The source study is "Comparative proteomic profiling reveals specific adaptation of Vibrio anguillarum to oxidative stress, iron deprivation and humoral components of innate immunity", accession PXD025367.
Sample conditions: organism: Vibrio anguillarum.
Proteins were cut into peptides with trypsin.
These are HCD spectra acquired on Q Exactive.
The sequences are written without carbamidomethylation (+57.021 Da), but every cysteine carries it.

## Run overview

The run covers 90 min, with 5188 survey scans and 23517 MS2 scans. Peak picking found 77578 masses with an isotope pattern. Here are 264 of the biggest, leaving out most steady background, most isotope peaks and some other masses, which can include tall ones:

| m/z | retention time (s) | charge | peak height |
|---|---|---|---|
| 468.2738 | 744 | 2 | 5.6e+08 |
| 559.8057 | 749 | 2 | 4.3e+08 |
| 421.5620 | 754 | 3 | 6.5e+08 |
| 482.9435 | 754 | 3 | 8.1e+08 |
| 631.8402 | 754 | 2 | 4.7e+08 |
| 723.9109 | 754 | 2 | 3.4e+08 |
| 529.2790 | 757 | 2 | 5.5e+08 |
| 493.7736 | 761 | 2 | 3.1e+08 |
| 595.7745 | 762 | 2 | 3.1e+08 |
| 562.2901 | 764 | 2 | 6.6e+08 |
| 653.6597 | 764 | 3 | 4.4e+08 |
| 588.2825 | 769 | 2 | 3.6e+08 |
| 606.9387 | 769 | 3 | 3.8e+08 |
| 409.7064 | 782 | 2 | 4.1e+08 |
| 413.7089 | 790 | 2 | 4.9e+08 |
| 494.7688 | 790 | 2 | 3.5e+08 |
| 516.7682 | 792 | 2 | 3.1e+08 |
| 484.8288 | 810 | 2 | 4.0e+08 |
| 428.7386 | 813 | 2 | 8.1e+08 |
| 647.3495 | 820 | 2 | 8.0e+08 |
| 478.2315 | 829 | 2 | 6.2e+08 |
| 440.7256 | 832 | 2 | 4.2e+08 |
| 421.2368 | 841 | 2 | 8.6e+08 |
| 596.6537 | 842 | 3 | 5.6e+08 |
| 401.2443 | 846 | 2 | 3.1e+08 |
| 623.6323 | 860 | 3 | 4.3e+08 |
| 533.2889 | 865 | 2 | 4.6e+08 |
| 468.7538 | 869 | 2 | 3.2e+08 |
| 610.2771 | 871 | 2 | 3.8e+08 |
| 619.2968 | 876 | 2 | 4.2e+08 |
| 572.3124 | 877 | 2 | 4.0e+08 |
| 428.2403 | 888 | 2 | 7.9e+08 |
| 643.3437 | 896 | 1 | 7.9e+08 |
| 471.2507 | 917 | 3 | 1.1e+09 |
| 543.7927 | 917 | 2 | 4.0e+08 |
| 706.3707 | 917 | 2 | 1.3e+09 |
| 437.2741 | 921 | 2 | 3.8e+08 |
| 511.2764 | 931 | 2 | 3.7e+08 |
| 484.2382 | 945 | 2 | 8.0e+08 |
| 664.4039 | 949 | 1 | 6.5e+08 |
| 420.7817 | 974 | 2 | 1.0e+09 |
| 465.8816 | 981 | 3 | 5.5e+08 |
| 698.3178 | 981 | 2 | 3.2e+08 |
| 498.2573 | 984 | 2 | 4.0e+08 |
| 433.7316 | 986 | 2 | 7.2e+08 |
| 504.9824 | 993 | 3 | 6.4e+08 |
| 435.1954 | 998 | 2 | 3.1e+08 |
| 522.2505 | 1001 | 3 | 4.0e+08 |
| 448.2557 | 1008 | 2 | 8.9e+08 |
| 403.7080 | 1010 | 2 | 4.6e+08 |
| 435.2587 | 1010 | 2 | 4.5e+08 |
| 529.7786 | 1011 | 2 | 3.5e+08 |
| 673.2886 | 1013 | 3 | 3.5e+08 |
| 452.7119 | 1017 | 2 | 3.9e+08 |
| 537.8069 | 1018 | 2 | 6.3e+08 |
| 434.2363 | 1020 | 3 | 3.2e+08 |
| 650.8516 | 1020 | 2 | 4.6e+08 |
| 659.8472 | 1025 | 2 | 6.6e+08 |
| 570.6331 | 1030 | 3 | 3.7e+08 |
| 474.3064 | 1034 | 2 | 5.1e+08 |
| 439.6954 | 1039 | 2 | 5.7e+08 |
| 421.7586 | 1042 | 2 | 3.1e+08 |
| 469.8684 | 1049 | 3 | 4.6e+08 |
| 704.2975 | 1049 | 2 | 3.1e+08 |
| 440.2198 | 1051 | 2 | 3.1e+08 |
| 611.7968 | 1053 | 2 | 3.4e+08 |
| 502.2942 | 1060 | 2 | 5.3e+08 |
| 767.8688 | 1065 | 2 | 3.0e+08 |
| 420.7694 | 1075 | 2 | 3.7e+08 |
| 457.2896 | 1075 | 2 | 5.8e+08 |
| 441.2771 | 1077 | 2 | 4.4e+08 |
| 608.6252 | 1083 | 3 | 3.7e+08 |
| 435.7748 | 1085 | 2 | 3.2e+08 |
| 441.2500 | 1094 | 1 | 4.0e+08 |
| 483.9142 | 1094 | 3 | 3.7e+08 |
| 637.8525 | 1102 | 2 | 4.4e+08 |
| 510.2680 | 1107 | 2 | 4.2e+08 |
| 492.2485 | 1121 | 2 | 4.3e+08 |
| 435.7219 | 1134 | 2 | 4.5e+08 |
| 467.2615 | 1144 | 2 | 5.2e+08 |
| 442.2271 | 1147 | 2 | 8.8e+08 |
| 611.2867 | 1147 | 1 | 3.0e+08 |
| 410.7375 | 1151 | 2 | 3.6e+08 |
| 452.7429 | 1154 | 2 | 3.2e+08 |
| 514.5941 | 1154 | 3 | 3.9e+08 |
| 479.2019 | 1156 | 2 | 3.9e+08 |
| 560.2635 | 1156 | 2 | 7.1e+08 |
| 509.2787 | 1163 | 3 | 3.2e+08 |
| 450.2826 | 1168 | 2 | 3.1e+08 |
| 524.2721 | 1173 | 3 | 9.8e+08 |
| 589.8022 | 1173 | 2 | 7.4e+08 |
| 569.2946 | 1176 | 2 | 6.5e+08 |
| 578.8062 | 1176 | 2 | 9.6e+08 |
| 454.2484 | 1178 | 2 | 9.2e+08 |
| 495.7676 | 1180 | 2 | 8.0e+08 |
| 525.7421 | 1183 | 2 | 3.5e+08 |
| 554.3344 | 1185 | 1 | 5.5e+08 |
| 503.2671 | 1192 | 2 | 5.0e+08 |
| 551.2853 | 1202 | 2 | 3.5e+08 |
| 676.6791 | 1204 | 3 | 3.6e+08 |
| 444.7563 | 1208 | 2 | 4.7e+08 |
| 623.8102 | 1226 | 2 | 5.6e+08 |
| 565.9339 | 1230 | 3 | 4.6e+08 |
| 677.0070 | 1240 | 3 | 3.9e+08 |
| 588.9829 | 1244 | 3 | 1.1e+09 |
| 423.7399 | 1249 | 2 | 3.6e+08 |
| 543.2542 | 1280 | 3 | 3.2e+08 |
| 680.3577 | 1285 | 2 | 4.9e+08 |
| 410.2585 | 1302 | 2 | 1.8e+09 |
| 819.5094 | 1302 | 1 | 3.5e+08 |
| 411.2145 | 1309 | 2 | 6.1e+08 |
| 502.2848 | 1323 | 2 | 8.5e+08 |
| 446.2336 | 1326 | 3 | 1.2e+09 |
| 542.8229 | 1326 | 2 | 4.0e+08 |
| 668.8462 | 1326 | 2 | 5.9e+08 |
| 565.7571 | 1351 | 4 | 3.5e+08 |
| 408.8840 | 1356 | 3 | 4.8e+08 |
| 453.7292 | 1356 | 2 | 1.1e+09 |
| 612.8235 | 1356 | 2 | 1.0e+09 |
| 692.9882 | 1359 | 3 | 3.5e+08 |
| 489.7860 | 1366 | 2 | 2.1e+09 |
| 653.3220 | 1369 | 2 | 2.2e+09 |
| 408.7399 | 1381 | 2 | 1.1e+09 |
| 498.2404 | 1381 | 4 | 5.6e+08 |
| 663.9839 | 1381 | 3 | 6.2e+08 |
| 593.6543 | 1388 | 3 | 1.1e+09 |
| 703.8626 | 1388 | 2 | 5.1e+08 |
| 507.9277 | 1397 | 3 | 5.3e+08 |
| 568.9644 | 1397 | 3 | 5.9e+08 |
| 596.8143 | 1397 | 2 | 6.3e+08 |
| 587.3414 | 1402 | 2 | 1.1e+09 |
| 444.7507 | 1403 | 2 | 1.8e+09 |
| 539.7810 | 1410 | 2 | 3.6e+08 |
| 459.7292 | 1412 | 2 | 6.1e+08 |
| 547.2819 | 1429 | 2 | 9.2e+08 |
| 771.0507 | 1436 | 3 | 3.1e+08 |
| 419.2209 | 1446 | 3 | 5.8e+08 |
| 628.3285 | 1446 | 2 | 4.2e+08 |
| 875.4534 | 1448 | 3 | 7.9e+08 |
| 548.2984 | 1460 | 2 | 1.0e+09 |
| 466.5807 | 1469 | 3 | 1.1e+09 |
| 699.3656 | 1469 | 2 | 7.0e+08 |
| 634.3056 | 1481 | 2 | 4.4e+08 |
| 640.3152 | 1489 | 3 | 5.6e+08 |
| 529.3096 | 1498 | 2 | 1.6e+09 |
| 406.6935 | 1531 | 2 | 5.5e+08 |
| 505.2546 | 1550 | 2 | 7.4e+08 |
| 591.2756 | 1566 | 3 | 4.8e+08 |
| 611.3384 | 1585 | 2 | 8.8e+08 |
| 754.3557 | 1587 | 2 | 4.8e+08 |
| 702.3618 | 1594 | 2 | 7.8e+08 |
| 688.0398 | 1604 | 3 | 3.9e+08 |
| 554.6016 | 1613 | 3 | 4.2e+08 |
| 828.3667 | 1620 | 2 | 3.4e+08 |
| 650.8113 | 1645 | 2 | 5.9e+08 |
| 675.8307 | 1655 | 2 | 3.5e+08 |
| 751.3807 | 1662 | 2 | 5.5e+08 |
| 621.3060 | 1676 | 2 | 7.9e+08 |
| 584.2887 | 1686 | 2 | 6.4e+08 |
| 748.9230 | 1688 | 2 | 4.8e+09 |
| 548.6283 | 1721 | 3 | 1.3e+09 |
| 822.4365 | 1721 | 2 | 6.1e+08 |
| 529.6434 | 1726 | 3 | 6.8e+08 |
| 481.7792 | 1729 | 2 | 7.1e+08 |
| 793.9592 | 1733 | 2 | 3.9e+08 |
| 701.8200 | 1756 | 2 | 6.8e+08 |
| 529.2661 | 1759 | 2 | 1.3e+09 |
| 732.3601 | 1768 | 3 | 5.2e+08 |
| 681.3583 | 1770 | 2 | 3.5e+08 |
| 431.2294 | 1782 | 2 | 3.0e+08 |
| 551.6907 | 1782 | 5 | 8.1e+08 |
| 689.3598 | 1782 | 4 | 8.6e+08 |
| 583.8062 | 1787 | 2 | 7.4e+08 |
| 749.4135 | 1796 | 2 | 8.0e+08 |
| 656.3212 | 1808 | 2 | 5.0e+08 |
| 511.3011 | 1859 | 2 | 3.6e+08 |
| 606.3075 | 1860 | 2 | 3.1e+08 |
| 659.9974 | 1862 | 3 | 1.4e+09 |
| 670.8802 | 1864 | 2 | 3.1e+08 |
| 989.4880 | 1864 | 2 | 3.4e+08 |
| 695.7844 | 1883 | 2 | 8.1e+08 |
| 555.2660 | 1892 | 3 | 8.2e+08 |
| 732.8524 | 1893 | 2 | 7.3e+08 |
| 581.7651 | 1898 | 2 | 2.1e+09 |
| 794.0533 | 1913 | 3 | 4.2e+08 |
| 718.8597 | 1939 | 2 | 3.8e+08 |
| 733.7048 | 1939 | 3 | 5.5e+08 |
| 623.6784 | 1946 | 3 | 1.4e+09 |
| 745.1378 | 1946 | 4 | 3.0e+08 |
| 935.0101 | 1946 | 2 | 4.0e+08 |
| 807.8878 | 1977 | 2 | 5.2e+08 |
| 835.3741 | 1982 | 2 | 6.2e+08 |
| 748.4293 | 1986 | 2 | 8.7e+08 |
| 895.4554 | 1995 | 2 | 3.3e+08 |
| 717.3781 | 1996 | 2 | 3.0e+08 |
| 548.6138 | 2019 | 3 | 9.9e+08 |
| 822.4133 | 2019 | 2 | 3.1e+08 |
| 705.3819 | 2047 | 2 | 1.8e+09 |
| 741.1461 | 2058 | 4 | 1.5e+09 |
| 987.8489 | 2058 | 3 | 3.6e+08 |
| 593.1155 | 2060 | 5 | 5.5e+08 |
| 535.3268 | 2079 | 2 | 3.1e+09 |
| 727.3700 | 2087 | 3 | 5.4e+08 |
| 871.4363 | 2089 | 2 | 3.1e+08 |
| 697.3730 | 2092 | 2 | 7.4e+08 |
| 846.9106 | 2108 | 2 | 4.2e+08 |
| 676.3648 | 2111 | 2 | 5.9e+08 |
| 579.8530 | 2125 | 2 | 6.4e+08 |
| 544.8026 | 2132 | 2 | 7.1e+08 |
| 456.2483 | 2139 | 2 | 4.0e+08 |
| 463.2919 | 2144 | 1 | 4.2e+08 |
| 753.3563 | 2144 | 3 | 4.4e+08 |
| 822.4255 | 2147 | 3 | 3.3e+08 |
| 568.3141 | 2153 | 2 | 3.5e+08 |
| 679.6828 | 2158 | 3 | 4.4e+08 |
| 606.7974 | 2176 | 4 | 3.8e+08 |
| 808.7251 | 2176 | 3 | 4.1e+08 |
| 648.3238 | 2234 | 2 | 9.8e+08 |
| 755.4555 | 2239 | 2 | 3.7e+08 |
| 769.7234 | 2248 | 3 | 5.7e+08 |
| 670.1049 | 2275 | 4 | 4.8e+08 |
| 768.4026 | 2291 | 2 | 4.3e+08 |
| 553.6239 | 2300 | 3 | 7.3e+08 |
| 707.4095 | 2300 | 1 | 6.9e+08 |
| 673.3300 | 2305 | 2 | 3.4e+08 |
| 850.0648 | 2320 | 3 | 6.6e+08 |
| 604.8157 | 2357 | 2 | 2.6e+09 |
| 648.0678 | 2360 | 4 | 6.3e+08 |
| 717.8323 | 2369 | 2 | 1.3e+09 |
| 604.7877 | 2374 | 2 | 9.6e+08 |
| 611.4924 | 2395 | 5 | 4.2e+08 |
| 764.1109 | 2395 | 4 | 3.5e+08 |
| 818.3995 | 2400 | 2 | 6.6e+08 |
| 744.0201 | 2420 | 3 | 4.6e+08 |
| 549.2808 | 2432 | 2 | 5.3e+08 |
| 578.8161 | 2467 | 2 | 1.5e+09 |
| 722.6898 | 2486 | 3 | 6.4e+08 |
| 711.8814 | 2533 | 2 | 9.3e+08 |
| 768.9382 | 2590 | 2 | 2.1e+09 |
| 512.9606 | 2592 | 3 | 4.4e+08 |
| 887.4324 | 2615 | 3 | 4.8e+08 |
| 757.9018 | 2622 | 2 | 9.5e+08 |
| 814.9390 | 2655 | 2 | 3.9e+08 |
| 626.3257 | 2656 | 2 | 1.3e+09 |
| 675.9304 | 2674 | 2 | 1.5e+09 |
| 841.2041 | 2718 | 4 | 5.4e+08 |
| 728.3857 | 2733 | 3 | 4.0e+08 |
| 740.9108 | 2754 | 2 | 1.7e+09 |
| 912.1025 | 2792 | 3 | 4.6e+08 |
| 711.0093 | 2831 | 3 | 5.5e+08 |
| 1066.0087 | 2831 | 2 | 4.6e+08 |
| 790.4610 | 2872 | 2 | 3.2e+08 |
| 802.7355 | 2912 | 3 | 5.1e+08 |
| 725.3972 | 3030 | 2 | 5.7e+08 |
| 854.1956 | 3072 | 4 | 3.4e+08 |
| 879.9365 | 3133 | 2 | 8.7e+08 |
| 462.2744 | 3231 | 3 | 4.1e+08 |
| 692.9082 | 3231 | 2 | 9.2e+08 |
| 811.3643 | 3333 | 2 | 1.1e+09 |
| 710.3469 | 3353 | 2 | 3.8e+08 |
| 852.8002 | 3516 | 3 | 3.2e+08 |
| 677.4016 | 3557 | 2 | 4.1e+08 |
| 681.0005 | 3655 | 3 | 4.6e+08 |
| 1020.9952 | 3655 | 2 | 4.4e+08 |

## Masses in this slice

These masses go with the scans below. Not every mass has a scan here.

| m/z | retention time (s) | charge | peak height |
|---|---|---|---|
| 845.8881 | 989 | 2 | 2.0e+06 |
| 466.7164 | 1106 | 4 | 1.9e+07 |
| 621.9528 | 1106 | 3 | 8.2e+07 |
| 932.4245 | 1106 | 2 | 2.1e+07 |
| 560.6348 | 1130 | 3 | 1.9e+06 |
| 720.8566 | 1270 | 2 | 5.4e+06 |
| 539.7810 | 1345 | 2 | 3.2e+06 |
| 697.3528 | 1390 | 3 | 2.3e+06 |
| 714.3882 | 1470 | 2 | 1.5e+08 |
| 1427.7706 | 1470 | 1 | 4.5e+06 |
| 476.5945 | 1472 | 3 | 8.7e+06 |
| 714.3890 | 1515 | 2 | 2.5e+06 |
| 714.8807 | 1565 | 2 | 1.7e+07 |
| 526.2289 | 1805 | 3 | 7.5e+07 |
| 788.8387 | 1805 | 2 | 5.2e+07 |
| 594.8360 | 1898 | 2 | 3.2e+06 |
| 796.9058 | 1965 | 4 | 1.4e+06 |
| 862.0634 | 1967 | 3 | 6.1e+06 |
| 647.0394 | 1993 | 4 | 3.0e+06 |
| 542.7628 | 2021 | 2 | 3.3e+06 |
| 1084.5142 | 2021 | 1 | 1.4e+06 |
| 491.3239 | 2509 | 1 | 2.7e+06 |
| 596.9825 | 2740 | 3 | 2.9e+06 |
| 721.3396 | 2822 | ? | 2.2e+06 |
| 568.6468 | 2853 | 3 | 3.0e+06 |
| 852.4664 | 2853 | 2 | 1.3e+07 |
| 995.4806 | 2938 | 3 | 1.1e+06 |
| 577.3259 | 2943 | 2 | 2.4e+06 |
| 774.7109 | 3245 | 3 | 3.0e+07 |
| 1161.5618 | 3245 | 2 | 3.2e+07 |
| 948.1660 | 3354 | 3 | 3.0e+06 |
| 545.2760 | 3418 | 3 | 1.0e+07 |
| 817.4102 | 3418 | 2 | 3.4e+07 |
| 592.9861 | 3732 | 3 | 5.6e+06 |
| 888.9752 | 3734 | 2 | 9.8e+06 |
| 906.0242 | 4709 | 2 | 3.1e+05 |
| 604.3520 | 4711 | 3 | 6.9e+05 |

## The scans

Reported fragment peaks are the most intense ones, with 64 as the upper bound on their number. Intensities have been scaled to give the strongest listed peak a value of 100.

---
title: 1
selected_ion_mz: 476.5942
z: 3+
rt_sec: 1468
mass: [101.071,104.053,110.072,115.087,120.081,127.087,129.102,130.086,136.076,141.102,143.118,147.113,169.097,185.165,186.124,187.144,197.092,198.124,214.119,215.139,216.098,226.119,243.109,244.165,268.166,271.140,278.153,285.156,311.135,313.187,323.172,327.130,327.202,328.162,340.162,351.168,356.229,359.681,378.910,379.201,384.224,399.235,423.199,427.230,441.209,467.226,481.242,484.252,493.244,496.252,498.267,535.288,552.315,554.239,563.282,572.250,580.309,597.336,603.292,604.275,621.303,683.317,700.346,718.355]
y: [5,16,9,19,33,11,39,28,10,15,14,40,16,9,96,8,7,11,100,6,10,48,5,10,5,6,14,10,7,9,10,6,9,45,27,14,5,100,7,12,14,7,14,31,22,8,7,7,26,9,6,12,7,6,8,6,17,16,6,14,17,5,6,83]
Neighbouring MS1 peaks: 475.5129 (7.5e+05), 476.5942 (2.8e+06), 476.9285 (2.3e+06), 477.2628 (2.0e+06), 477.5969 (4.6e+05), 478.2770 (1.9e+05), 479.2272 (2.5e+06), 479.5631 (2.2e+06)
Peak annotations: 147.113 y1 +K | 278.153 y2 +M | 379.201 y3 +T | 493.244 y4 +N | 621.303 y5 +Q | 718.355 y6 +P | 359.681 y6++ | 214.119 b2 +NV | 328.162 b3 +N | 427.230 b4 +V | 597.336 b6 +IG | 129.102 y1-H2O | 130.086 y1-NH3 | 603.292 y5-H2O | 604.275 y5-NH3 | 700.346 y6-H2O | 351.168 y6-NH3++ | 197.092 b2-NH3 | 311.135 b3-NH3 | 580.309 b6-NH3 | 186.124 a2 | 399.235 a4 | 198.124 int(PQ-CO) | 216.098 int(NT) | 226.119 int(PQ) | 243.109 int(QN) | 268.166 int(GIP) | 313.187 int(VNV) | 327.202 int(NVI) | 340.162 int(PQN) | 384.224 int(NVIG) | 441.209 int(PQNT) | 572.250 int(PQNTM) | 101.071 immonium Q | 104.053 immonium M
Peptide: NVNVIGIPQNTMK, confident, 98%

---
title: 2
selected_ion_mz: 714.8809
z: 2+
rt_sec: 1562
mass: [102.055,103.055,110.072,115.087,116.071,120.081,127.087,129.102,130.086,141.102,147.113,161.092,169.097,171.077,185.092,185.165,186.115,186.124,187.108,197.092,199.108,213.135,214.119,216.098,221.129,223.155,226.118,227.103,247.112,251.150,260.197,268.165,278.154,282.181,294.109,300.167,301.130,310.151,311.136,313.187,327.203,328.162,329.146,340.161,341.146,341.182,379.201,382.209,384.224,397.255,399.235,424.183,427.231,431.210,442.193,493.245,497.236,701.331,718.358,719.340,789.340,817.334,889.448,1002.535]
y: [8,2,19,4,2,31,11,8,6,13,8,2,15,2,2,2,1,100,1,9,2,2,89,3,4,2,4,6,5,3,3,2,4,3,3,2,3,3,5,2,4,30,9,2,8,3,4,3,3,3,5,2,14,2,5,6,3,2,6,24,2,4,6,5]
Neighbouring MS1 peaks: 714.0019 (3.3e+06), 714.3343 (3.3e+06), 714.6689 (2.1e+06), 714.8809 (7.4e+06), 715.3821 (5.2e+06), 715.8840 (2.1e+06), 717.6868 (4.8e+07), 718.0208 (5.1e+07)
Against scan 1, this peptide measures about 0.99 Da heavier. The peaks in common include that scan's b2, b3, b4, y1, y2, y3 and y4. Moved by the same mass: scan 1's y6 to 719.340.
Peak annotations: 147.113 y1 +K | 278.154 y2 +M | 379.201 y3 +T | 493.245 y4 +N | 719.340 y6 +PQ(+0.98) | 889.448 y8 +GI | 1002.535 y9 +I | 214.119 b2 +NV | 328.162 b3 +N | 427.231 b4 +V | 129.102 y1-H2O | 130.086 y1-NH3 | 701.331 y6-H2O | 197.092 b2-NH3 | 310.151 b3-H2O | 311.136 b3-NH3 | 186.124 a2 | 300.167 a3 | 399.235 a4 | 199.108 int(PQ(+0.98)-CO) | 216.098 int(NT) | 227.103 int(PQ(+0.98)) | 268.165 int(GIP) | 313.187 int(VNV) | 327.203 int(NVI) | 341.146 int(PQ(+0.98)N) | 384.224 int(NVIG) | 442.193 int(PQ(+0.98)NT)
Peptide: NVNVIGIPQ(+0.98)NTMK, fairly confident, 95%

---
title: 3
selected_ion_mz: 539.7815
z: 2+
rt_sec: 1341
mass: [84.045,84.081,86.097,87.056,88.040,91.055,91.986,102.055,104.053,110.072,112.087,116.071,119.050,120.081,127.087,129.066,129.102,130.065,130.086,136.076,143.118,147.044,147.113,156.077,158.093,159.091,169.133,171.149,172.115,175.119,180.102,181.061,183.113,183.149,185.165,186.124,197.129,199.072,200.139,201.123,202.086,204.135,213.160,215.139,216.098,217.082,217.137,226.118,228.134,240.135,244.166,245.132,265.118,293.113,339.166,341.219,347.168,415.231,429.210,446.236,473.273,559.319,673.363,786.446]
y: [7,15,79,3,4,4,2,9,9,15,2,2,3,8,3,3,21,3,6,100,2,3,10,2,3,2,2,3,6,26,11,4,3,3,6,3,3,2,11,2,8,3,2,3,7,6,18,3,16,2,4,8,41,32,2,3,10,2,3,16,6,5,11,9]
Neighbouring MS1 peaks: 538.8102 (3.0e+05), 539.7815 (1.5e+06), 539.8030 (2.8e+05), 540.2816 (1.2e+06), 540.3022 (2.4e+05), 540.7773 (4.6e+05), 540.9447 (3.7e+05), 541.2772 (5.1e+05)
Peak annotations: 175.119 y1 +R | 347.168 y3 +GD | 446.236 y4 +V | 559.319 y5 +I | 673.363 y6 +N | 786.446 y7 +I | 293.113 b2 +YE | 158.093 y1-NH3 | 429.210 y4-NH3 | 265.118 a2 | 185.165 int(IV-CO) | 200.139 int(IN-CO) | 213.160 int(IV) | 228.134 int(IN) | 341.219 int(INI) | 84.045 immonium E-H2O | 86.097 immonium L/I | 87.056 immonium N | 88.040 immonium D | 102.055 immonium E | 112.087 immonium R-NH3 | 136.076 immonium Y
Peptide: YEINIVGDR, confident, 99%

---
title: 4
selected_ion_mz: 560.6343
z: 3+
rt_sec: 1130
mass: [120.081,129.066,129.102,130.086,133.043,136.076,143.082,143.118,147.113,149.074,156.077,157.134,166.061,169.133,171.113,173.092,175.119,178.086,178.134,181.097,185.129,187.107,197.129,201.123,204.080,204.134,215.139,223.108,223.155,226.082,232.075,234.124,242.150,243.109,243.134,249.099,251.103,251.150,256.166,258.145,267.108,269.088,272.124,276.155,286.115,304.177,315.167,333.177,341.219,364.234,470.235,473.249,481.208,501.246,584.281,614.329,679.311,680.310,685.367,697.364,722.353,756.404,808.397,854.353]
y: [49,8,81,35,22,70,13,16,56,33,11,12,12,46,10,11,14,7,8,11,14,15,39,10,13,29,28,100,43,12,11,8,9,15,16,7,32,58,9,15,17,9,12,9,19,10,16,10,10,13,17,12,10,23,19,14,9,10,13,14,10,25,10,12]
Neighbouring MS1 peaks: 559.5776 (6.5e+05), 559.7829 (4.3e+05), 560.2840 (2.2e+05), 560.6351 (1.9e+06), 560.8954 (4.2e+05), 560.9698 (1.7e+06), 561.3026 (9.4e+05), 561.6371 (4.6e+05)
Peak annotations: 147.113 y1 +K | 204.134 y2 +G | 333.177 y3 +E | 470.235 y4 +H | 584.281 y5 +N | 697.364 y6 +L | 251.103 b2 +SY | 501.246 b4 +LH | 614.329 b5 +I | 685.367 b6 +A | 756.404 b7 +A | 129.102 y1-H2O | 130.086 y1-NH3 | 187.107 y2-NH3 | 315.167 y3-H2O | 808.397 y7-NH3 | 223.108 a2 | 473.249 a4 | 242.150 int(AAV) | 256.166 int(IAA) | 341.219 int(VQL) | 364.234 int(LHI) | 136.076 immonium Y
Peptide: SYLHIAAVQLNHEGK, confident, 99%

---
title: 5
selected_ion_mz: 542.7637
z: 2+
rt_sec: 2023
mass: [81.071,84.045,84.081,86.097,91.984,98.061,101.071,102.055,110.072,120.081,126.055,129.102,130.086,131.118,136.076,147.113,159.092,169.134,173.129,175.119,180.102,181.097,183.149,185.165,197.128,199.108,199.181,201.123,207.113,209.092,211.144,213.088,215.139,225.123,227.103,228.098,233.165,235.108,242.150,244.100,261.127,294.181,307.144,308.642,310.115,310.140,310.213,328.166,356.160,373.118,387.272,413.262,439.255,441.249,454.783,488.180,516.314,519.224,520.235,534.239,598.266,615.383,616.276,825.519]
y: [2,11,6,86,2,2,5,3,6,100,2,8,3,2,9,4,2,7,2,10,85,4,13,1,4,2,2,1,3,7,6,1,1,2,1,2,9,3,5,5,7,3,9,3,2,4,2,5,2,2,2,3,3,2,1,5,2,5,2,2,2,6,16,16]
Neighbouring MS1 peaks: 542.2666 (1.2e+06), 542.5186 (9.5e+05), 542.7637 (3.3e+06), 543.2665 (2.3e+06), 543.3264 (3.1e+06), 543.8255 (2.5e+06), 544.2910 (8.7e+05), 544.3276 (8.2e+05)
Peak annotations: 147.113 y1 +K | 307.144 y2 +C | 519.224 y4 +PD | 616.276 y5 +P | 308.642 y5++ | 209.092 b2 +(-17.03)-QP | 356.160 b3 +F | 129.102 y1-H2O | 130.086 y1-NH3 | 598.266 y5-H2O | 84.045 a1 | 181.097 a2 | 328.166 a3 | 183.149 int(LP-CO) | 211.144 int(LP) | 213.088 int(PD) | 310.140 int(PPD) | 373.118 int(PDC) | 84.081 immonium K-NH3 | 86.097 immonium L/I | 101.071 immonium Q | 120.081 immonium F
Peptide: (-17.03)-QPFLPPDCK, confident, 98%
Probably mixed in: LM(+15.99)PIVEIVR (2+, m/z 543.32): 175.119 y1 | 261.127 b2 | 387.272 y3 | 516.314 y4 | 615.383 y5 | 825.519 y7

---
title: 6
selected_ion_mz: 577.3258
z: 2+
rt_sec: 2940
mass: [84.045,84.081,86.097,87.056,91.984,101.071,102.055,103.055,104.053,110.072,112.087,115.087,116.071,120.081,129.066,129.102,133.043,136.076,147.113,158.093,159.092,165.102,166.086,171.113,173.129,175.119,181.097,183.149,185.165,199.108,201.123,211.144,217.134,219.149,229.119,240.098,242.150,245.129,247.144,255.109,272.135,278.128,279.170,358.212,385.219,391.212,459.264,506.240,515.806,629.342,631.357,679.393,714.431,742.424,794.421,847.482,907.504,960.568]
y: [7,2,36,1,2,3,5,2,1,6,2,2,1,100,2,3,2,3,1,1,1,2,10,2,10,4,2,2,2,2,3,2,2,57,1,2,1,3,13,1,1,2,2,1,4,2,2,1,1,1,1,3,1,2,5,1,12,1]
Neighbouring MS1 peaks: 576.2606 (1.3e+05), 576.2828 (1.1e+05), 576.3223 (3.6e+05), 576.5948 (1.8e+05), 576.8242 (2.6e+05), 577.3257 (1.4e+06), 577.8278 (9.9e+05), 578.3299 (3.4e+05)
Peak annotations: 166.086 y1 +F | 279.170 y2 +L | 679.393 y5 +RPF | 794.421 y6 +D | 907.504 y7 +I | 247.144 b2 +FV | 631.357 b5 +IDR | 219.149 a2 | 201.123 int(ID-CO) | 217.134 int(PF-CO) | 229.119 int(ID) | 245.129 int(PF) | 272.135 int(DR) | 358.212 int(PFL) | 385.219 int(IDR) | 86.097 immonium L/I | 112.087 immonium R-NH3 | 120.081 immonium F
Peptide: FVIDRPFLF, confident, 99%

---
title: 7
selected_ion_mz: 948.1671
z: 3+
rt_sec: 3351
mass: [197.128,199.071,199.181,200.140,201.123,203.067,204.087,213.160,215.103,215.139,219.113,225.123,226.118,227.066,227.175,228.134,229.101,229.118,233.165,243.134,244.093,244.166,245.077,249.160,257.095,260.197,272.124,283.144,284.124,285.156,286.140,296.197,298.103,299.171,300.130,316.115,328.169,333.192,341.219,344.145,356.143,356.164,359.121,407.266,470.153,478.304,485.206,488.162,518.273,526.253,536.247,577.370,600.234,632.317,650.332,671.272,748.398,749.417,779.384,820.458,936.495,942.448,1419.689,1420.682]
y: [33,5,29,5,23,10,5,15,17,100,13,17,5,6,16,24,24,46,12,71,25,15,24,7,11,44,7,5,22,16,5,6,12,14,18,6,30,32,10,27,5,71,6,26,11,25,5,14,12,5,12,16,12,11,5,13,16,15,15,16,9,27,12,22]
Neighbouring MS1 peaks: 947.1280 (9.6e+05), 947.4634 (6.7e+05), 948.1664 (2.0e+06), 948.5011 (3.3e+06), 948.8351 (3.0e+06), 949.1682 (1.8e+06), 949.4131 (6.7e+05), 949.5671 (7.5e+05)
Peak annotations: 333.192 y2 +WK | 518.273 y4 +GQ | 632.317 y5 +N | 779.384 y6 +F | 942.448 y7 +Y | 243.134 b2 +EL | 225.123 b2-H2O | 526.253 b5-H2O | 215.139 a2 | 285.156 int(NAV) | 299.171 int(LNA) | 300.130 int(NGQ) | 341.219 int(LLN) | 536.247 int(PAHTE)
Peptide: ELVDSVPAHTELVLLNAVYFNGQWK, fairly confident, 90%

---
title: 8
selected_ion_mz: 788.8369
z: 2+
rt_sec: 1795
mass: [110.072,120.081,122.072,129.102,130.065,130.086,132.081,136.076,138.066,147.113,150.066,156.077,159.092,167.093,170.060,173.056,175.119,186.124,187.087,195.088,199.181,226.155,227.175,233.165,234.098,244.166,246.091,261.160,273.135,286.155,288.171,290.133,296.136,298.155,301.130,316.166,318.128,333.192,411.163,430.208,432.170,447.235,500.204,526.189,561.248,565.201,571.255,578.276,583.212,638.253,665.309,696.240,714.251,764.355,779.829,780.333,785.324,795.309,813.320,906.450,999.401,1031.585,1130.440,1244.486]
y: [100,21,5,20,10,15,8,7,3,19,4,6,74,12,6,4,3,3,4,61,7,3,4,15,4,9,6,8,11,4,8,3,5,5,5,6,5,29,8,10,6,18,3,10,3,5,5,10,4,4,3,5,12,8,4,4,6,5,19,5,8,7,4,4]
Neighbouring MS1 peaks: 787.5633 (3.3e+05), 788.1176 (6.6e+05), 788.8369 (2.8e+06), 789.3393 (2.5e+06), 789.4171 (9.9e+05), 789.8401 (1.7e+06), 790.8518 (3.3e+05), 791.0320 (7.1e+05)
Peak annotations: 147.113 y1 +K | 333.192 y2 +W | 447.235 y3 +N | 578.276 y4 +M | 764.355 y5 +W | 195.088 b2 +HG | 296.136 b3 +T | 411.163 b4 +D | 526.189 b5 +D | 583.212 b6 +G | 714.251 b7 +M | 813.320 b8 +V | 999.401 b9 +W | 500.204 b9++ | 1130.440 b10 +M | 1244.486 b11 +N | 129.102 y1-H2O | 130.086 y1-NH3 | 316.166 y2-NH3 | 430.208 y3-NH3 | 561.248 y4-NH3 | 565.201 b6-H2O | 696.240 b7-H2O | 795.309 b8-H2O | 167.093 a2 | 785.324 a8 | 779.829 precursor-H2O++ | 173.056 int(DG) | 246.091 int(MN) | 273.135 int(NW-CO) | 286.155 int(VW) | 290.133 int(WM-CO) | 301.130 int(NW) | 318.128 int(WM) | 432.170 int(WMN) | 110.072 immonium H | 159.092 immonium W | 780.333 precursor-H2O++ 13C
Peptide: HGTDDGMVWMNWK, confident, 99%

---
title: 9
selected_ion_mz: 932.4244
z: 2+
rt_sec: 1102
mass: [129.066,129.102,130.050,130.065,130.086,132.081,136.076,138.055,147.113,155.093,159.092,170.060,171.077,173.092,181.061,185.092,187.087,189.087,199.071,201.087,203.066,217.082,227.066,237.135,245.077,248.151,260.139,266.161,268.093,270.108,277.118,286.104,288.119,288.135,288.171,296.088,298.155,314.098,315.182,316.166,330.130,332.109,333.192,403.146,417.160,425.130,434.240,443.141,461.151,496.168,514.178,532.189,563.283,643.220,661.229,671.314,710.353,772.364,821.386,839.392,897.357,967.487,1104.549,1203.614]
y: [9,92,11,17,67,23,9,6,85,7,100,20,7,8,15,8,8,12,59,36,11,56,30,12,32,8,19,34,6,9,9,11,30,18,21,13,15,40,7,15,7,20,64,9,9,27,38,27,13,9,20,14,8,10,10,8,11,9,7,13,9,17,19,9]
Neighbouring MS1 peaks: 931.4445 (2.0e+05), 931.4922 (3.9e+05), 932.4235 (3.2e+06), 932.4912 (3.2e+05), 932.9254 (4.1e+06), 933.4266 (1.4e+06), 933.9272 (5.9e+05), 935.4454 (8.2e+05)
Peak annotations: 147.113 y1 +K | 333.192 y2 +W | 434.240 y3 +T | 563.283 y4 +E | 710.353 y5 +F | 839.392 y6 +E | 967.487 y7 +K | 1104.549 y8 +H | 1203.614 y9 +V | 245.077 b2 +ED | 332.109 b3 +S | 461.151 b4 +E | 532.189 b5 +A | 661.229 b6 +E | 897.357 b8 +VH | 129.102 y1-H2O | 130.086 y1-NH3 | 315.182 y2-H2O | 316.166 y2-NH3 | 821.386 y6-H2O | 227.066 b2-H2O | 314.098 b3-H2O | 443.141 b4-H2O | 514.178 b5-H2O | 643.220 b6-H2O | 217.082 a2 | 173.092 int(EA-CO) | 201.087 int(EA) | 203.066 int(DS) | 237.135 int(VH) | 260.139 int(TW-CO) | 266.161 int(HK) | 270.108 int(SEA-H2O) | 277.118 int(EF) | 288.119 int(SEA) | 288.135 int(TW) | 330.130 int(EAE) | 403.146 int(DSEA) | 417.160 int(SEAE) | 159.092 immonium W
Peptide: EDSEAEVHKEFETWK, confident, 99%

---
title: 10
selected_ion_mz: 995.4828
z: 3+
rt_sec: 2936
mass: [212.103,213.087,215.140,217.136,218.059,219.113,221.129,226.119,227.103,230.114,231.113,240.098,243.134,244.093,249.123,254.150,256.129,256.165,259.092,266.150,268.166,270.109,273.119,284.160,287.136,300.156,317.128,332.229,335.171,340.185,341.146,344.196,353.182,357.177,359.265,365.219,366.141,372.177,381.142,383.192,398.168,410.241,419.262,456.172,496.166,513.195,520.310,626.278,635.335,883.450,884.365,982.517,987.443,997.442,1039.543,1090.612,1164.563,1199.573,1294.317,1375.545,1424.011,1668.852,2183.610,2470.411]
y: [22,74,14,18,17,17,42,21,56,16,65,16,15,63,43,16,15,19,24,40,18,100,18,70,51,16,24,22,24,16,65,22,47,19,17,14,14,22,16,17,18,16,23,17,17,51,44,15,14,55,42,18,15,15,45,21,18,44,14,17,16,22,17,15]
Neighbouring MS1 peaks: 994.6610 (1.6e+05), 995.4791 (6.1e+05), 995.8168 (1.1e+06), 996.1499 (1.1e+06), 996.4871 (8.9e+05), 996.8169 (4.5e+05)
Peak annotations: 332.229 y3 +GKK | 419.262 y4 +S | 520.310 y5 +T | 635.335 y6 +D | 883.450 y8 +TF | 982.517 y9 +V | 1039.543 y10 +G | 1199.573 y11 +C | 270.109 b3 +GPD | 398.168 b4 +Q | 513.195 b5 +D | 626.278 b6 +I | 884.365 b8 +EE | 997.442 b9 +I | 383.192 y7-NH3++ | 381.142 b4-NH3 | 496.166 b5-NH3 | 266.150 int(PVS-H2O) | 268.166 int(APV) | 284.160 int(PVS) | 317.128 int(VCG) | 341.146 int(PDQ) | 357.177 int(QDI) | 372.177 int(IEE) | 456.172 int(PDQD)
Peptide: GPDQDIEEIFTAPVSSVCGVTFDTSGKK, confident, 99%

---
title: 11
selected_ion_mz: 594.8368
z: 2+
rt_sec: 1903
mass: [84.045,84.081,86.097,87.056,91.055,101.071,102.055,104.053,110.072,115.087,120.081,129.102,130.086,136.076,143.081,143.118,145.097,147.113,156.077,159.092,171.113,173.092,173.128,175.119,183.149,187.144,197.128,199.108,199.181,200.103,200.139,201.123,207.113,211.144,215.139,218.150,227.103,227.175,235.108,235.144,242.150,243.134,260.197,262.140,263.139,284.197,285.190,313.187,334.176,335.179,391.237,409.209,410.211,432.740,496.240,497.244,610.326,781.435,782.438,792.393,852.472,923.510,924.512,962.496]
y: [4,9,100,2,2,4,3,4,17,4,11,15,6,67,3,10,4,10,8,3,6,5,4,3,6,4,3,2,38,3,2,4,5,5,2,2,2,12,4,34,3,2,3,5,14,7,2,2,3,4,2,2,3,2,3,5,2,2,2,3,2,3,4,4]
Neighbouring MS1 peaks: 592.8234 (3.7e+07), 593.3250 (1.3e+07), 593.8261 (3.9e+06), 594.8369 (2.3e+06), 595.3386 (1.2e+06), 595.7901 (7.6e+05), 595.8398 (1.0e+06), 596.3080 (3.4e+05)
Peak annotations: 147.113 y1 +K | 260.197 y2 +L | 391.237 y3 +M | 792.393 y7 | 962.496 y9 +GL | 227.175 b2 +LL | 284.197 b3 +G | 129.102 y1-H2O | 130.086 y1-NH3 | 199.181 a2 | 84.045 immonium E-H2O | 84.081 immonium K-NH3 | 86.097 immonium L/I | 87.056 immonium N | 102.055 immonium E | 104.053 immonium M
Peptide: LLGLNSAEMLK, leaning, 70%

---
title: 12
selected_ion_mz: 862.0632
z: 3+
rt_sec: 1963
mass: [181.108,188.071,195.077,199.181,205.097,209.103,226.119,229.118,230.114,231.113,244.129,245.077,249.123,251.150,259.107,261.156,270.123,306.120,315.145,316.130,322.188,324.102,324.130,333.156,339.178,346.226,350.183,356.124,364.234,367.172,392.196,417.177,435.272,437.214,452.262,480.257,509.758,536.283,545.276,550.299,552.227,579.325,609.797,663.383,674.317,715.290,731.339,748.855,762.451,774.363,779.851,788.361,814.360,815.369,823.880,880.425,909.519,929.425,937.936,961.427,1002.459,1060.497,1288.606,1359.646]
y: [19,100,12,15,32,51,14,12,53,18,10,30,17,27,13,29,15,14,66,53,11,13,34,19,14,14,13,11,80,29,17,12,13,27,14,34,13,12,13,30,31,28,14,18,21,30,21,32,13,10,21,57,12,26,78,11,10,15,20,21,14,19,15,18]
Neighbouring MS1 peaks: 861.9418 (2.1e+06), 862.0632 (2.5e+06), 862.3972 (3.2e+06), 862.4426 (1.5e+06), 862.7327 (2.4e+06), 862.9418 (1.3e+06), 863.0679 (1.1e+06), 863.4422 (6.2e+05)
Peak annotations: 205.097 y1 +W | 333.156 y2 +Q | 230.114 b3 +TGA | 367.172 b4 +H | 480.257 b5 +L | 579.325 b6 +V | 509.758 b10++ | 545.276 b11++ +A | 609.797 b12++ +E | 674.317 b13++ +E | 731.339 b14++ +N | 788.361 b15++ +N | 823.880 b16++ +A | 880.425 b17++ +L | 937.936 b18++ +D | 1002.459 b19++ +E | 315.145 y2-H2O | 316.130 y2-NH3 | 417.177 y3-NH3 | 779.851 b15-NH3++ | 815.369 b16-NH3++ | 929.425 b18-NH3++ | 339.178 a4 | 452.262 a5 | 322.188 int(AHL)
Peptide: TGAHLVSTHNAEENNALDEFTQW, confident, 99%

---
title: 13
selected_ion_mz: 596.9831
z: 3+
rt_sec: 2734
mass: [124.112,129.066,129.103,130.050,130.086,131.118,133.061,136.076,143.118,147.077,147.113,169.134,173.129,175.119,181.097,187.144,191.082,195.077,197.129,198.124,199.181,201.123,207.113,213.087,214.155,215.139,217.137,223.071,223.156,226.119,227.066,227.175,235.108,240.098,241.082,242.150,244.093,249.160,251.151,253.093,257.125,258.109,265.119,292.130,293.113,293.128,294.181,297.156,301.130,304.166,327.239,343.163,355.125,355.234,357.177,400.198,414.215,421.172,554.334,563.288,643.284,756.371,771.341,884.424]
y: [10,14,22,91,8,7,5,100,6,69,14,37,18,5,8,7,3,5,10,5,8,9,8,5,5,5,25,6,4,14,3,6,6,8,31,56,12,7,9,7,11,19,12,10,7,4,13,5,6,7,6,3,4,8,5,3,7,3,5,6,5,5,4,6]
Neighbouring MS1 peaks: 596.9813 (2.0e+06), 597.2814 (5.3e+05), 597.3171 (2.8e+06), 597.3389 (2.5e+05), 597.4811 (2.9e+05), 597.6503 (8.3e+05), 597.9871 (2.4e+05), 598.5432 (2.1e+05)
Peak annotations: 147.077 y1 +Q | 129.066 b2 +AG | 242.150 b3 +I | 355.234 b4 +L | 563.288 b10++ | 130.050 y1-NH3 | 257.125 y2-H2O | 258.109 y2-NH3 | 421.172 y3-NH3 | 214.155 a3 | 327.239 a4 | 199.181 int(IL-CO) | 223.156 int(HI-CO) | 227.175 int(IL) | 244.093 int(QD) | 251.151 int(HI) | 292.130 int(YQ) | 301.130 int(YH) | 343.163 int(DQV) | 357.177 int(LQD) | 400.198 int(VYH) | 414.215 int(YHI) | 136.076 immonium Y
Peptide: AGILQDQVYHILYQQ, leaning, 75%

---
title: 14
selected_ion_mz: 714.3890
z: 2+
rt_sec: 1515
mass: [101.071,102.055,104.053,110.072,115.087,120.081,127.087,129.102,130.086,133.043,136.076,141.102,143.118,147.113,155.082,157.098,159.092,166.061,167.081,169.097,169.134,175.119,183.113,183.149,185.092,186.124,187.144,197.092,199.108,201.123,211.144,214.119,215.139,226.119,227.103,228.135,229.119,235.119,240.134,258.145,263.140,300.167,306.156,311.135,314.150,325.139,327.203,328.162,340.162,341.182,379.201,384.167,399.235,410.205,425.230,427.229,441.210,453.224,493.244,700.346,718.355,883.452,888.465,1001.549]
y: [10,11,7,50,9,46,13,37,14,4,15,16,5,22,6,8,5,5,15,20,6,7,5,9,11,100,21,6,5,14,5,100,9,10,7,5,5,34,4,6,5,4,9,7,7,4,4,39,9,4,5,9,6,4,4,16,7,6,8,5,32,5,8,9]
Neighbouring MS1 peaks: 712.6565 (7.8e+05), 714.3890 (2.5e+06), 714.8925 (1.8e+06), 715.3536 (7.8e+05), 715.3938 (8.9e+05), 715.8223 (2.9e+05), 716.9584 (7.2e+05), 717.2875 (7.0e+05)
Same neutral mass as scan 1, in a different charge state. The peaks in common include that scan's b2, b3, b4, y1, y3, y4 and y6.
Peak annotations: 147.113 y1 +K | 379.201 y3 +TM | 493.244 y4 +N | 718.355 y6 +PQ | 888.465 y8 +GI | 1001.549 y9 +I | 214.119 b2 +NV | 328.162 b3 +N | 427.229 b4 +V | 129.102 y1-H2O | 130.086 y1-NH3 | 700.346 y6-H2O | 197.092 b2-NH3 | 311.135 b3-NH3 | 410.205 b4-NH3 | 186.124 a2 | 300.167 a3 | 399.235 a4 | 183.149 int(IP-CO) | 211.144 int(IP) | 226.119 int(PQ) | 327.203 int(NVI) | 340.162 int(PQN) | 441.210 int(PQNT) | 101.071 immonium Q | 104.053 immonium M
Peptide: NVNVIGIPQNTMK, confident, 99%

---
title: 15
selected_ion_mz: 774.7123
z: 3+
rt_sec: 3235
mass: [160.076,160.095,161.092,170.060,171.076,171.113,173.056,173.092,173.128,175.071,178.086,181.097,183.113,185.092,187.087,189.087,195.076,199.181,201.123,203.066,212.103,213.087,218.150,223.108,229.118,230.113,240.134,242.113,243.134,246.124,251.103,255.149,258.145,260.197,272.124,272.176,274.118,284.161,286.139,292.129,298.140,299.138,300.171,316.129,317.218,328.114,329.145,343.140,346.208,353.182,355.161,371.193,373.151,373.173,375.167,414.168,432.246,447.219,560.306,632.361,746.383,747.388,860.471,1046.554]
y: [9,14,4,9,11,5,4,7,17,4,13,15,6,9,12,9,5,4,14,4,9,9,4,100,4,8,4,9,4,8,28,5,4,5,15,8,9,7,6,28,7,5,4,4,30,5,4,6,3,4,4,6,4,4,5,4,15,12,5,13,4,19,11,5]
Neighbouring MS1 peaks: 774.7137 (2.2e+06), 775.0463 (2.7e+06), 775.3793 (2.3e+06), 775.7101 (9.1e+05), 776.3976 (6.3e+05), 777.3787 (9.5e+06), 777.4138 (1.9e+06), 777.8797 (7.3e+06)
Peak annotations: 260.197 y2 +LK | 317.218 y3 +G | 432.246 y4 +D | 632.361 y6 +SI | 747.388 y7 +D | 860.471 y8 +L | 1046.554 y9 +W | 251.103 b2 +SY | 414.168 b3 +Y | 223.108 a2 | 286.139 int(IDG) | 373.173 int(SIDG)
Peptide: SYYQTSISTASSWLDSIDGLK, fairly confident, 90%

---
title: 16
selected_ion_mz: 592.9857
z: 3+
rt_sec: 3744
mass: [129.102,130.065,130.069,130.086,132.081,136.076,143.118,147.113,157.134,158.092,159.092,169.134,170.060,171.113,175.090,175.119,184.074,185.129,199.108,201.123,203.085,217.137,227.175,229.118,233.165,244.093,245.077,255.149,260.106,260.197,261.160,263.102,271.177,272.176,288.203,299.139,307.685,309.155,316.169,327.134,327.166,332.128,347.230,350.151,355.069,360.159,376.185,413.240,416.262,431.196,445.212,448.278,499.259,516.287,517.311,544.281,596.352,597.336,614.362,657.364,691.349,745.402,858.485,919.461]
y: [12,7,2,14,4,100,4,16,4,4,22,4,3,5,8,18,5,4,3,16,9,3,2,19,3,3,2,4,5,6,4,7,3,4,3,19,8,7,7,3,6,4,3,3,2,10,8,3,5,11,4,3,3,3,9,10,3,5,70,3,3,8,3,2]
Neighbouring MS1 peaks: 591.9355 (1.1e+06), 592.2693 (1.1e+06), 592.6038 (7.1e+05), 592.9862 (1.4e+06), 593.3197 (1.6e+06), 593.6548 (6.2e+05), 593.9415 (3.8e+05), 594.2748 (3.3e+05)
Peak annotations: 175.119 y1 +R | 288.203 y2 +I | 416.262 y3 +Q | 517.311 y4 +T | 614.362 y5 +P | 307.685 y5++ | 745.402 y6 +M | 858.485 y7 +L | 229.118 b2 +VE | 360.159 b3 +M | 431.196 b4 +A | 544.281 b5 +I | 657.364 b6 +L | 919.461 b8 +FD | 158.092 y1-NH3 | 271.177 y2-NH3 | 596.352 y5-H2O | 597.336 y5-NH3 | 201.123 a2 | 516.287 a5 | 309.155 int(PTQ-H2O) | 316.169 int(MAI) | 327.166 int(PTQ) | 332.128 int(EMA) | 376.185 int(LFD) | 445.212 int(EMAI)
Peptide: VEMAILFDLMPTQIR, confident, 99%

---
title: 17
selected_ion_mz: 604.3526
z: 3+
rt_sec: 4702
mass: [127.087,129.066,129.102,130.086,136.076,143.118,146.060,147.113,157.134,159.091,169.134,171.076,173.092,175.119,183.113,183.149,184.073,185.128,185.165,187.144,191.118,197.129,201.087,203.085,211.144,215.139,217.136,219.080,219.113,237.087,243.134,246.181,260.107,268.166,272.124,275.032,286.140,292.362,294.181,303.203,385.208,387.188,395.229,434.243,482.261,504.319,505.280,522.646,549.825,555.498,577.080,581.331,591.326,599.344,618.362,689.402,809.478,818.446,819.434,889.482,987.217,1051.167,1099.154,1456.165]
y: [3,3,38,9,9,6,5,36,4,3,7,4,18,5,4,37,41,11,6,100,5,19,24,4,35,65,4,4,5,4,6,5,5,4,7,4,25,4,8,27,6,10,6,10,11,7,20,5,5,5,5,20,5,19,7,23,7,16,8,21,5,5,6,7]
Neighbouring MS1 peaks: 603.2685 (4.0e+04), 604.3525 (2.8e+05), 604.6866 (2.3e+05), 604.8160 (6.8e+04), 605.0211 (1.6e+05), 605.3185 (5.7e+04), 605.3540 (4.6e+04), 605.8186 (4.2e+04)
Peak annotations: 147.113 y1 +K | 246.181 y2 +V | 303.203 y3 +G | 434.243 y4 +M | 505.280 y5 +A | 618.362 y6 +L | 689.402 y7 +A | 818.446 y8 +E | 889.482 y9 +A | 215.139 b2 +TL | 387.188 b4 +GD | 599.344 b6 +LV | 809.478 b8 +PL | 129.102 y1-H2O | 130.086 y1-NH3 | 197.129 b2-H2O | 482.261 b5-H2O | 581.331 b6-H2O | 187.144 a2 | 157.134 int(IA-CO) | 173.092 int(AE-CO) | 183.149 int(PL-CO) | 185.128 int(IA) | 201.087 int(AE) | 203.085 int(AM) | 211.144 int(PL) | 260.107 int(AMG) | 272.124 int(AEA) | 286.140 int(LGD) | 385.208 int(GDLV)
Peptide: TLGDLVPLIAEALAMGVK, confident, 99%

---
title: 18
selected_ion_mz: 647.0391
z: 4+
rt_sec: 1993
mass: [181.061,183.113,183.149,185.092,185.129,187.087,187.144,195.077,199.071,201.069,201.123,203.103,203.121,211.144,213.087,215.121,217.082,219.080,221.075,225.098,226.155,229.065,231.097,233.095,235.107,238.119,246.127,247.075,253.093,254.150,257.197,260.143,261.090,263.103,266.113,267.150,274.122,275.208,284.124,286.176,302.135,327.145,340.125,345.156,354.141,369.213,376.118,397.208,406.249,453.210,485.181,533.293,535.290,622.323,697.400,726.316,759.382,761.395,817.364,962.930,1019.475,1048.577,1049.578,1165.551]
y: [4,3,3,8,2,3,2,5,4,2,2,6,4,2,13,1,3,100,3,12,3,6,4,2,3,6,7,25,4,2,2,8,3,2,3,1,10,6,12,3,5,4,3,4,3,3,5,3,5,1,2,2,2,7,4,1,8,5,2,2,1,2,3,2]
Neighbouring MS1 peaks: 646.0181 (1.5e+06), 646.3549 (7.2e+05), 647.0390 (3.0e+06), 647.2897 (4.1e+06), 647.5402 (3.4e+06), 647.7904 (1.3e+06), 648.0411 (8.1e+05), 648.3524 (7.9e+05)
Peak annotations: 275.208 y2 +KK | 406.249 y3 +M | 535.290 y4 +E | 622.323 y5 +S | 759.382 y6 +H | 1165.551 y9 +FCV | 962.930 y15++ | 1019.475 y16++ +L | 247.075 b2 +DM | 376.118 b3 +E | 257.197 y2-H2O | 817.364 y13-H2O++ | 229.065 b2-H2O | 219.080 a2 | 183.113 int(LS-H2O) | 185.129 int(AL) | 199.071 int(SE-H2O) | 201.123 int(LS) | 203.103 int(ET-CO) | 213.087 int(ET-H2O) | 217.082 int(SE) | 225.098 int(SH) | 231.097 int(ET) | 233.095 int(ME-CO) | 235.107 int(DF-CO) | 246.127 int(LC-CO) | 253.093 int(HD) | 260.143 int(MK) | 261.090 int(ME) | 263.103 int(DF) | 274.122 int(LC) | 284.124 int(ETA-H2O) | 286.176 int(TAL) | 302.135 int(ETA) | 340.125 int(SHD) | 354.141 int(HSE) | 453.210 int(LSHD) | 485.181 int(HSEM)
Peptide: DMETALCLSHDFFCVHSEMKK, confident, 99%

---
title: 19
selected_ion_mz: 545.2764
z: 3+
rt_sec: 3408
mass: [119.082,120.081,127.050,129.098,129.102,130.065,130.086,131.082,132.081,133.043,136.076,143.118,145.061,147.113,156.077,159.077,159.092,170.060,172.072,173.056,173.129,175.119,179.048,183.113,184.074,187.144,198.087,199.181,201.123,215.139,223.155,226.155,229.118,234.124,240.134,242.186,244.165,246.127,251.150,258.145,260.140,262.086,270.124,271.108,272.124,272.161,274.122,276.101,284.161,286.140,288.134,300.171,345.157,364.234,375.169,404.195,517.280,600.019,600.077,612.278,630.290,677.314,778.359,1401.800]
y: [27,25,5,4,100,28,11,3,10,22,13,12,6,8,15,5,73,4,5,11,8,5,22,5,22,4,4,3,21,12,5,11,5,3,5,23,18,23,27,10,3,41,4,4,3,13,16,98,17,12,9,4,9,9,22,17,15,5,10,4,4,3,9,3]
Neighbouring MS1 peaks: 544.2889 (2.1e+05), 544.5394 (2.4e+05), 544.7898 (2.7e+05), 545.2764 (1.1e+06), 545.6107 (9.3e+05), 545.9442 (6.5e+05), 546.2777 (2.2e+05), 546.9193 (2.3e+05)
Peak annotations: 179.048 y1 +C | 276.101 y2 +P | 404.195 y3 +K | 517.280 y4 +L | 677.314 y5 +C | 778.359 y6 +T | 173.056 b2 +DG | 286.140 b3 +I | 630.290 b6 +WTG | 612.278 b6-H2O | 145.061 a2 | 258.145 a3 | 272.161 int(TGL) | 345.157 int(WTG) | 375.169 int(ITC) | 133.043 immonium C(cam) | 159.092 immonium W
Peptide: DGIWTGLITCLKPC, confident, 99%

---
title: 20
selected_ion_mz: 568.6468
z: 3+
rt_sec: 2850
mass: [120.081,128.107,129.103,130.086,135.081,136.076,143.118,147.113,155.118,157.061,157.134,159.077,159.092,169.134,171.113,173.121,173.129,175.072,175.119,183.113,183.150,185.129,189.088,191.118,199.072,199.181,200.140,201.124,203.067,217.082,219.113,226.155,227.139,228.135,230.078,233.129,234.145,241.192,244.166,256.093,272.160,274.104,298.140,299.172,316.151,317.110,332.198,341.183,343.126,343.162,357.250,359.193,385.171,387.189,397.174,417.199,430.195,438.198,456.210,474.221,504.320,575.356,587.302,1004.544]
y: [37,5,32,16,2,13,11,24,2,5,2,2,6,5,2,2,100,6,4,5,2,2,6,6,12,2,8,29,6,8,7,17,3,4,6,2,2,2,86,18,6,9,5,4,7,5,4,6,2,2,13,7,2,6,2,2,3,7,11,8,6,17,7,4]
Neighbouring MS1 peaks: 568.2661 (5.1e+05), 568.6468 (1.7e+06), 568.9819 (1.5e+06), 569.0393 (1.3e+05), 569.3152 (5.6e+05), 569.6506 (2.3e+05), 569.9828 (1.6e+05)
Peak annotations: 147.113 y1 +K | 244.166 y2 +P | 357.250 y3 +L | 504.320 y4 +F | 575.356 y5 +A | 1004.544 y9 | 201.124 b2 +SL | 316.151 b3 +D | 417.199 b4 +T | 474.221 b5 +G | 587.302 b6 +I | 129.103 y1-H2O | 130.086 y1-NH3 | 226.155 y2-H2O | 227.139 y2-NH3 | 183.113 b2-H2O | 298.140 b3-H2O | 456.210 b5-H2O | 173.129 a2 | 143.118 int(GI-CO) | 157.134 int(IA-CO) | 159.077 int(TG) | 171.113 int(GI) | 175.072 int(SD-CO) | 185.129 int(IA) | 189.088 int(DT-CO) | 191.118 int(AF-CO) | 199.072 int(DT-H2O) | 200.140 int(NI-CO) | 203.067 int(SD) | 217.082 int(DT) | 219.113 int(AF) | 228.135 int(NI) | 230.078 int(DN) | 256.093 int(DTG-H2O) | 272.160 int(TGI) | 274.104 int(DTG) | 299.172 int(NIA) | 317.110 int(SDN) | 332.198 int(IAF) | 343.162 int(DNI) | 387.189 int(LDTG) | 430.195 int(ISDN) | 120.081 immonium F
Peptide: SLDTGIISDNIAFLPK, confident, 99%

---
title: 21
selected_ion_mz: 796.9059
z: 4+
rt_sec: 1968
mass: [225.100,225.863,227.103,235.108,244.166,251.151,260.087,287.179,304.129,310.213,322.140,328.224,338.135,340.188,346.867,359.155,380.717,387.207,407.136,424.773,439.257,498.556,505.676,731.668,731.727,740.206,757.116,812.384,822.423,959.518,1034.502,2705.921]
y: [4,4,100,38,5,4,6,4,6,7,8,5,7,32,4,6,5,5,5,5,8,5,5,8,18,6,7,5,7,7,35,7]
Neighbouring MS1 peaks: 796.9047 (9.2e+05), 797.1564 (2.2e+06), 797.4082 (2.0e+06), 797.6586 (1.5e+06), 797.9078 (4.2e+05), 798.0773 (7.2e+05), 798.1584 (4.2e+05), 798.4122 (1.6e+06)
Peak annotations: none
Peptide: no reliable match

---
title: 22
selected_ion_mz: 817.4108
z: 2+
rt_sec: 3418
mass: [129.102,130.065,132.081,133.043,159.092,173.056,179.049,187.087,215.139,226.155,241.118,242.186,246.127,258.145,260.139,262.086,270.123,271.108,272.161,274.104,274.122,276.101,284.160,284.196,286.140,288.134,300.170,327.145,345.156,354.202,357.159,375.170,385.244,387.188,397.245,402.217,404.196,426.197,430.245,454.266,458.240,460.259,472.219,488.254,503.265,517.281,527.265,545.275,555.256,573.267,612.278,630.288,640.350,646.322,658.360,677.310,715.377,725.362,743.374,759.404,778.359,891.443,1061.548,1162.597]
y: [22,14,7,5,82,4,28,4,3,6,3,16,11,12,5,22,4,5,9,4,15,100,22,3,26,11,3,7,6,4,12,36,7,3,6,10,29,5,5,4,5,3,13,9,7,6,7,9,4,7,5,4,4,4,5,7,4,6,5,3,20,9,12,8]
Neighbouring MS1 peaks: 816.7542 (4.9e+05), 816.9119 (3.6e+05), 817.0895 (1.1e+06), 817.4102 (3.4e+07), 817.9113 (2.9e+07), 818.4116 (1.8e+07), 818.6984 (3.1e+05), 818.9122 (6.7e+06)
Same neutral mass as scan 19, at another charge and at about the same time. The peaks in common include that scan's b3, b6, y1, y2, y3, y4, y5 and y6.
Peak annotations: 179.049 y1 +C | 276.101 y2 +P | 404.196 y3 +K | 517.281 y4 +L | 677.310 y5 +C | 778.359 y6 +T | 891.443 y7 +I | 1061.548 y9 +GL | 1162.597 y10 +T | 173.056 b2 +DG | 286.140 b3 +I | 472.219 b4 +W | 573.267 b5 +T | 630.288 b6 +G | 743.374 b7 +L | 555.256 b5-H2O | 612.278 b6-H2O | 725.362 b7-H2O | 258.145 a3 | 545.275 a5 | 715.377 a7 | 215.139 int(IT) | 226.155 int(KP) | 242.186 int(LK) | 246.127 int(CL-CO) | 260.139 int(WT-CO) | 262.086 int(TC) | 270.123 int(WT-H2O) | 272.161 int(TGL) | 274.122 int(CL) | 284.196 int(GLI) | 288.134 int(WT) | 300.170 int(IW) | 327.145 int(WTG-H2O) | 345.156 int(WTG) | 357.159 int(ITC-H2O) | 375.170 int(ITC) | 385.244 int(TGLI) | 402.217 int(CLK) | 458.240 int(GIWT) | 488.254 int(LITC) | 503.265 int(TCLK) | 133.043 immonium C(cam) | 159.092 immonium W
Peptide: DGIWTGLITCLKPC, confident, 99%

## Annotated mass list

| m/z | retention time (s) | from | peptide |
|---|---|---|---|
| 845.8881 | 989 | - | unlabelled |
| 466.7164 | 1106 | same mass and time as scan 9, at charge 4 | EDSEAEVHKEFETWK |
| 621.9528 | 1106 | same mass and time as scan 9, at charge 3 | EDSEAEVHKEFETWK |
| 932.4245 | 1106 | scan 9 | EDSEAEVHKEFETWK |
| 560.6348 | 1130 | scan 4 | SYLHIAAVQLNHEGK |
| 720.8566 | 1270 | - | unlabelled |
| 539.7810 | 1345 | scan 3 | YEINIVGDR |
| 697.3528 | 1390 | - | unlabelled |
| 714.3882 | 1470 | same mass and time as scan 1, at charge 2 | NVNVIGIPQNTMK |
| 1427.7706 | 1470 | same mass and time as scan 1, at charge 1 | NVNVIGIPQNTMK |
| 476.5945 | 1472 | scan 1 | NVNVIGIPQNTMK |
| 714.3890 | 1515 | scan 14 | NVNVIGIPQNTMK |
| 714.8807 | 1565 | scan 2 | NVNVIGIPQ(+0.98)NTMK |
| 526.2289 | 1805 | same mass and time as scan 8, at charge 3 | HGTDDGMVWMNWK |
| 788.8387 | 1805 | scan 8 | HGTDDGMVWMNWK |
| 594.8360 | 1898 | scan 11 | LLGLNSAEMLK (uncertain) |
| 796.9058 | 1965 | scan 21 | unlabelled |
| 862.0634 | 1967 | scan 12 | TGAHLVSTHNAEENNALDEFTQW |
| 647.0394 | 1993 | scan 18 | DMETALCLSHDFFCVHSEMKK |
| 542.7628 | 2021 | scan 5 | (-17.03)-QPFLPPDCK |
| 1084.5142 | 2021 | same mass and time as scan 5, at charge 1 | (-17.03)-QPFLPPDCK |
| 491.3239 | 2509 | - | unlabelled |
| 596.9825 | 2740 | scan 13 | AGILQDQVYHILYQQ (uncertain) |
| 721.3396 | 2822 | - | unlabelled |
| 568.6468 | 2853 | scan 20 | SLDTGIISDNIAFLPK |
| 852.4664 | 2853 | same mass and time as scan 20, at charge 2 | SLDTGIISDNIAFLPK |
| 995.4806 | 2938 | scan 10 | GPDQDIEEIFTAPVSSVCGVTFDTSGKK |
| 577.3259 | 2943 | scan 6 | FVIDRPFLF |
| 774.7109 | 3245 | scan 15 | SYYQTSISTASSWLDSIDGLK |
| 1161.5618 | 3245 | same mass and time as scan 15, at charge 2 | SYYQTSISTASSWLDSIDGLK |
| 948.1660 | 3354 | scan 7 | ELVDSVPAHTELVLLNAVYFNGQWK |
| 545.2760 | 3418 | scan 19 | DGIWTGLITCLKPC |
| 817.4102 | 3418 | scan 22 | DGIWTGLITCLKPC |
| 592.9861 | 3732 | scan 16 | VEMAILFDLMPTQIR |
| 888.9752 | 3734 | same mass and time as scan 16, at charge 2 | VEMAILFDLMPTQIR |
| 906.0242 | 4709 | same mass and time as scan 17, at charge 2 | TLGDLVPLIAEALAMGVK |
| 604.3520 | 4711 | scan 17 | TLGDLVPLIAEALAMGVK |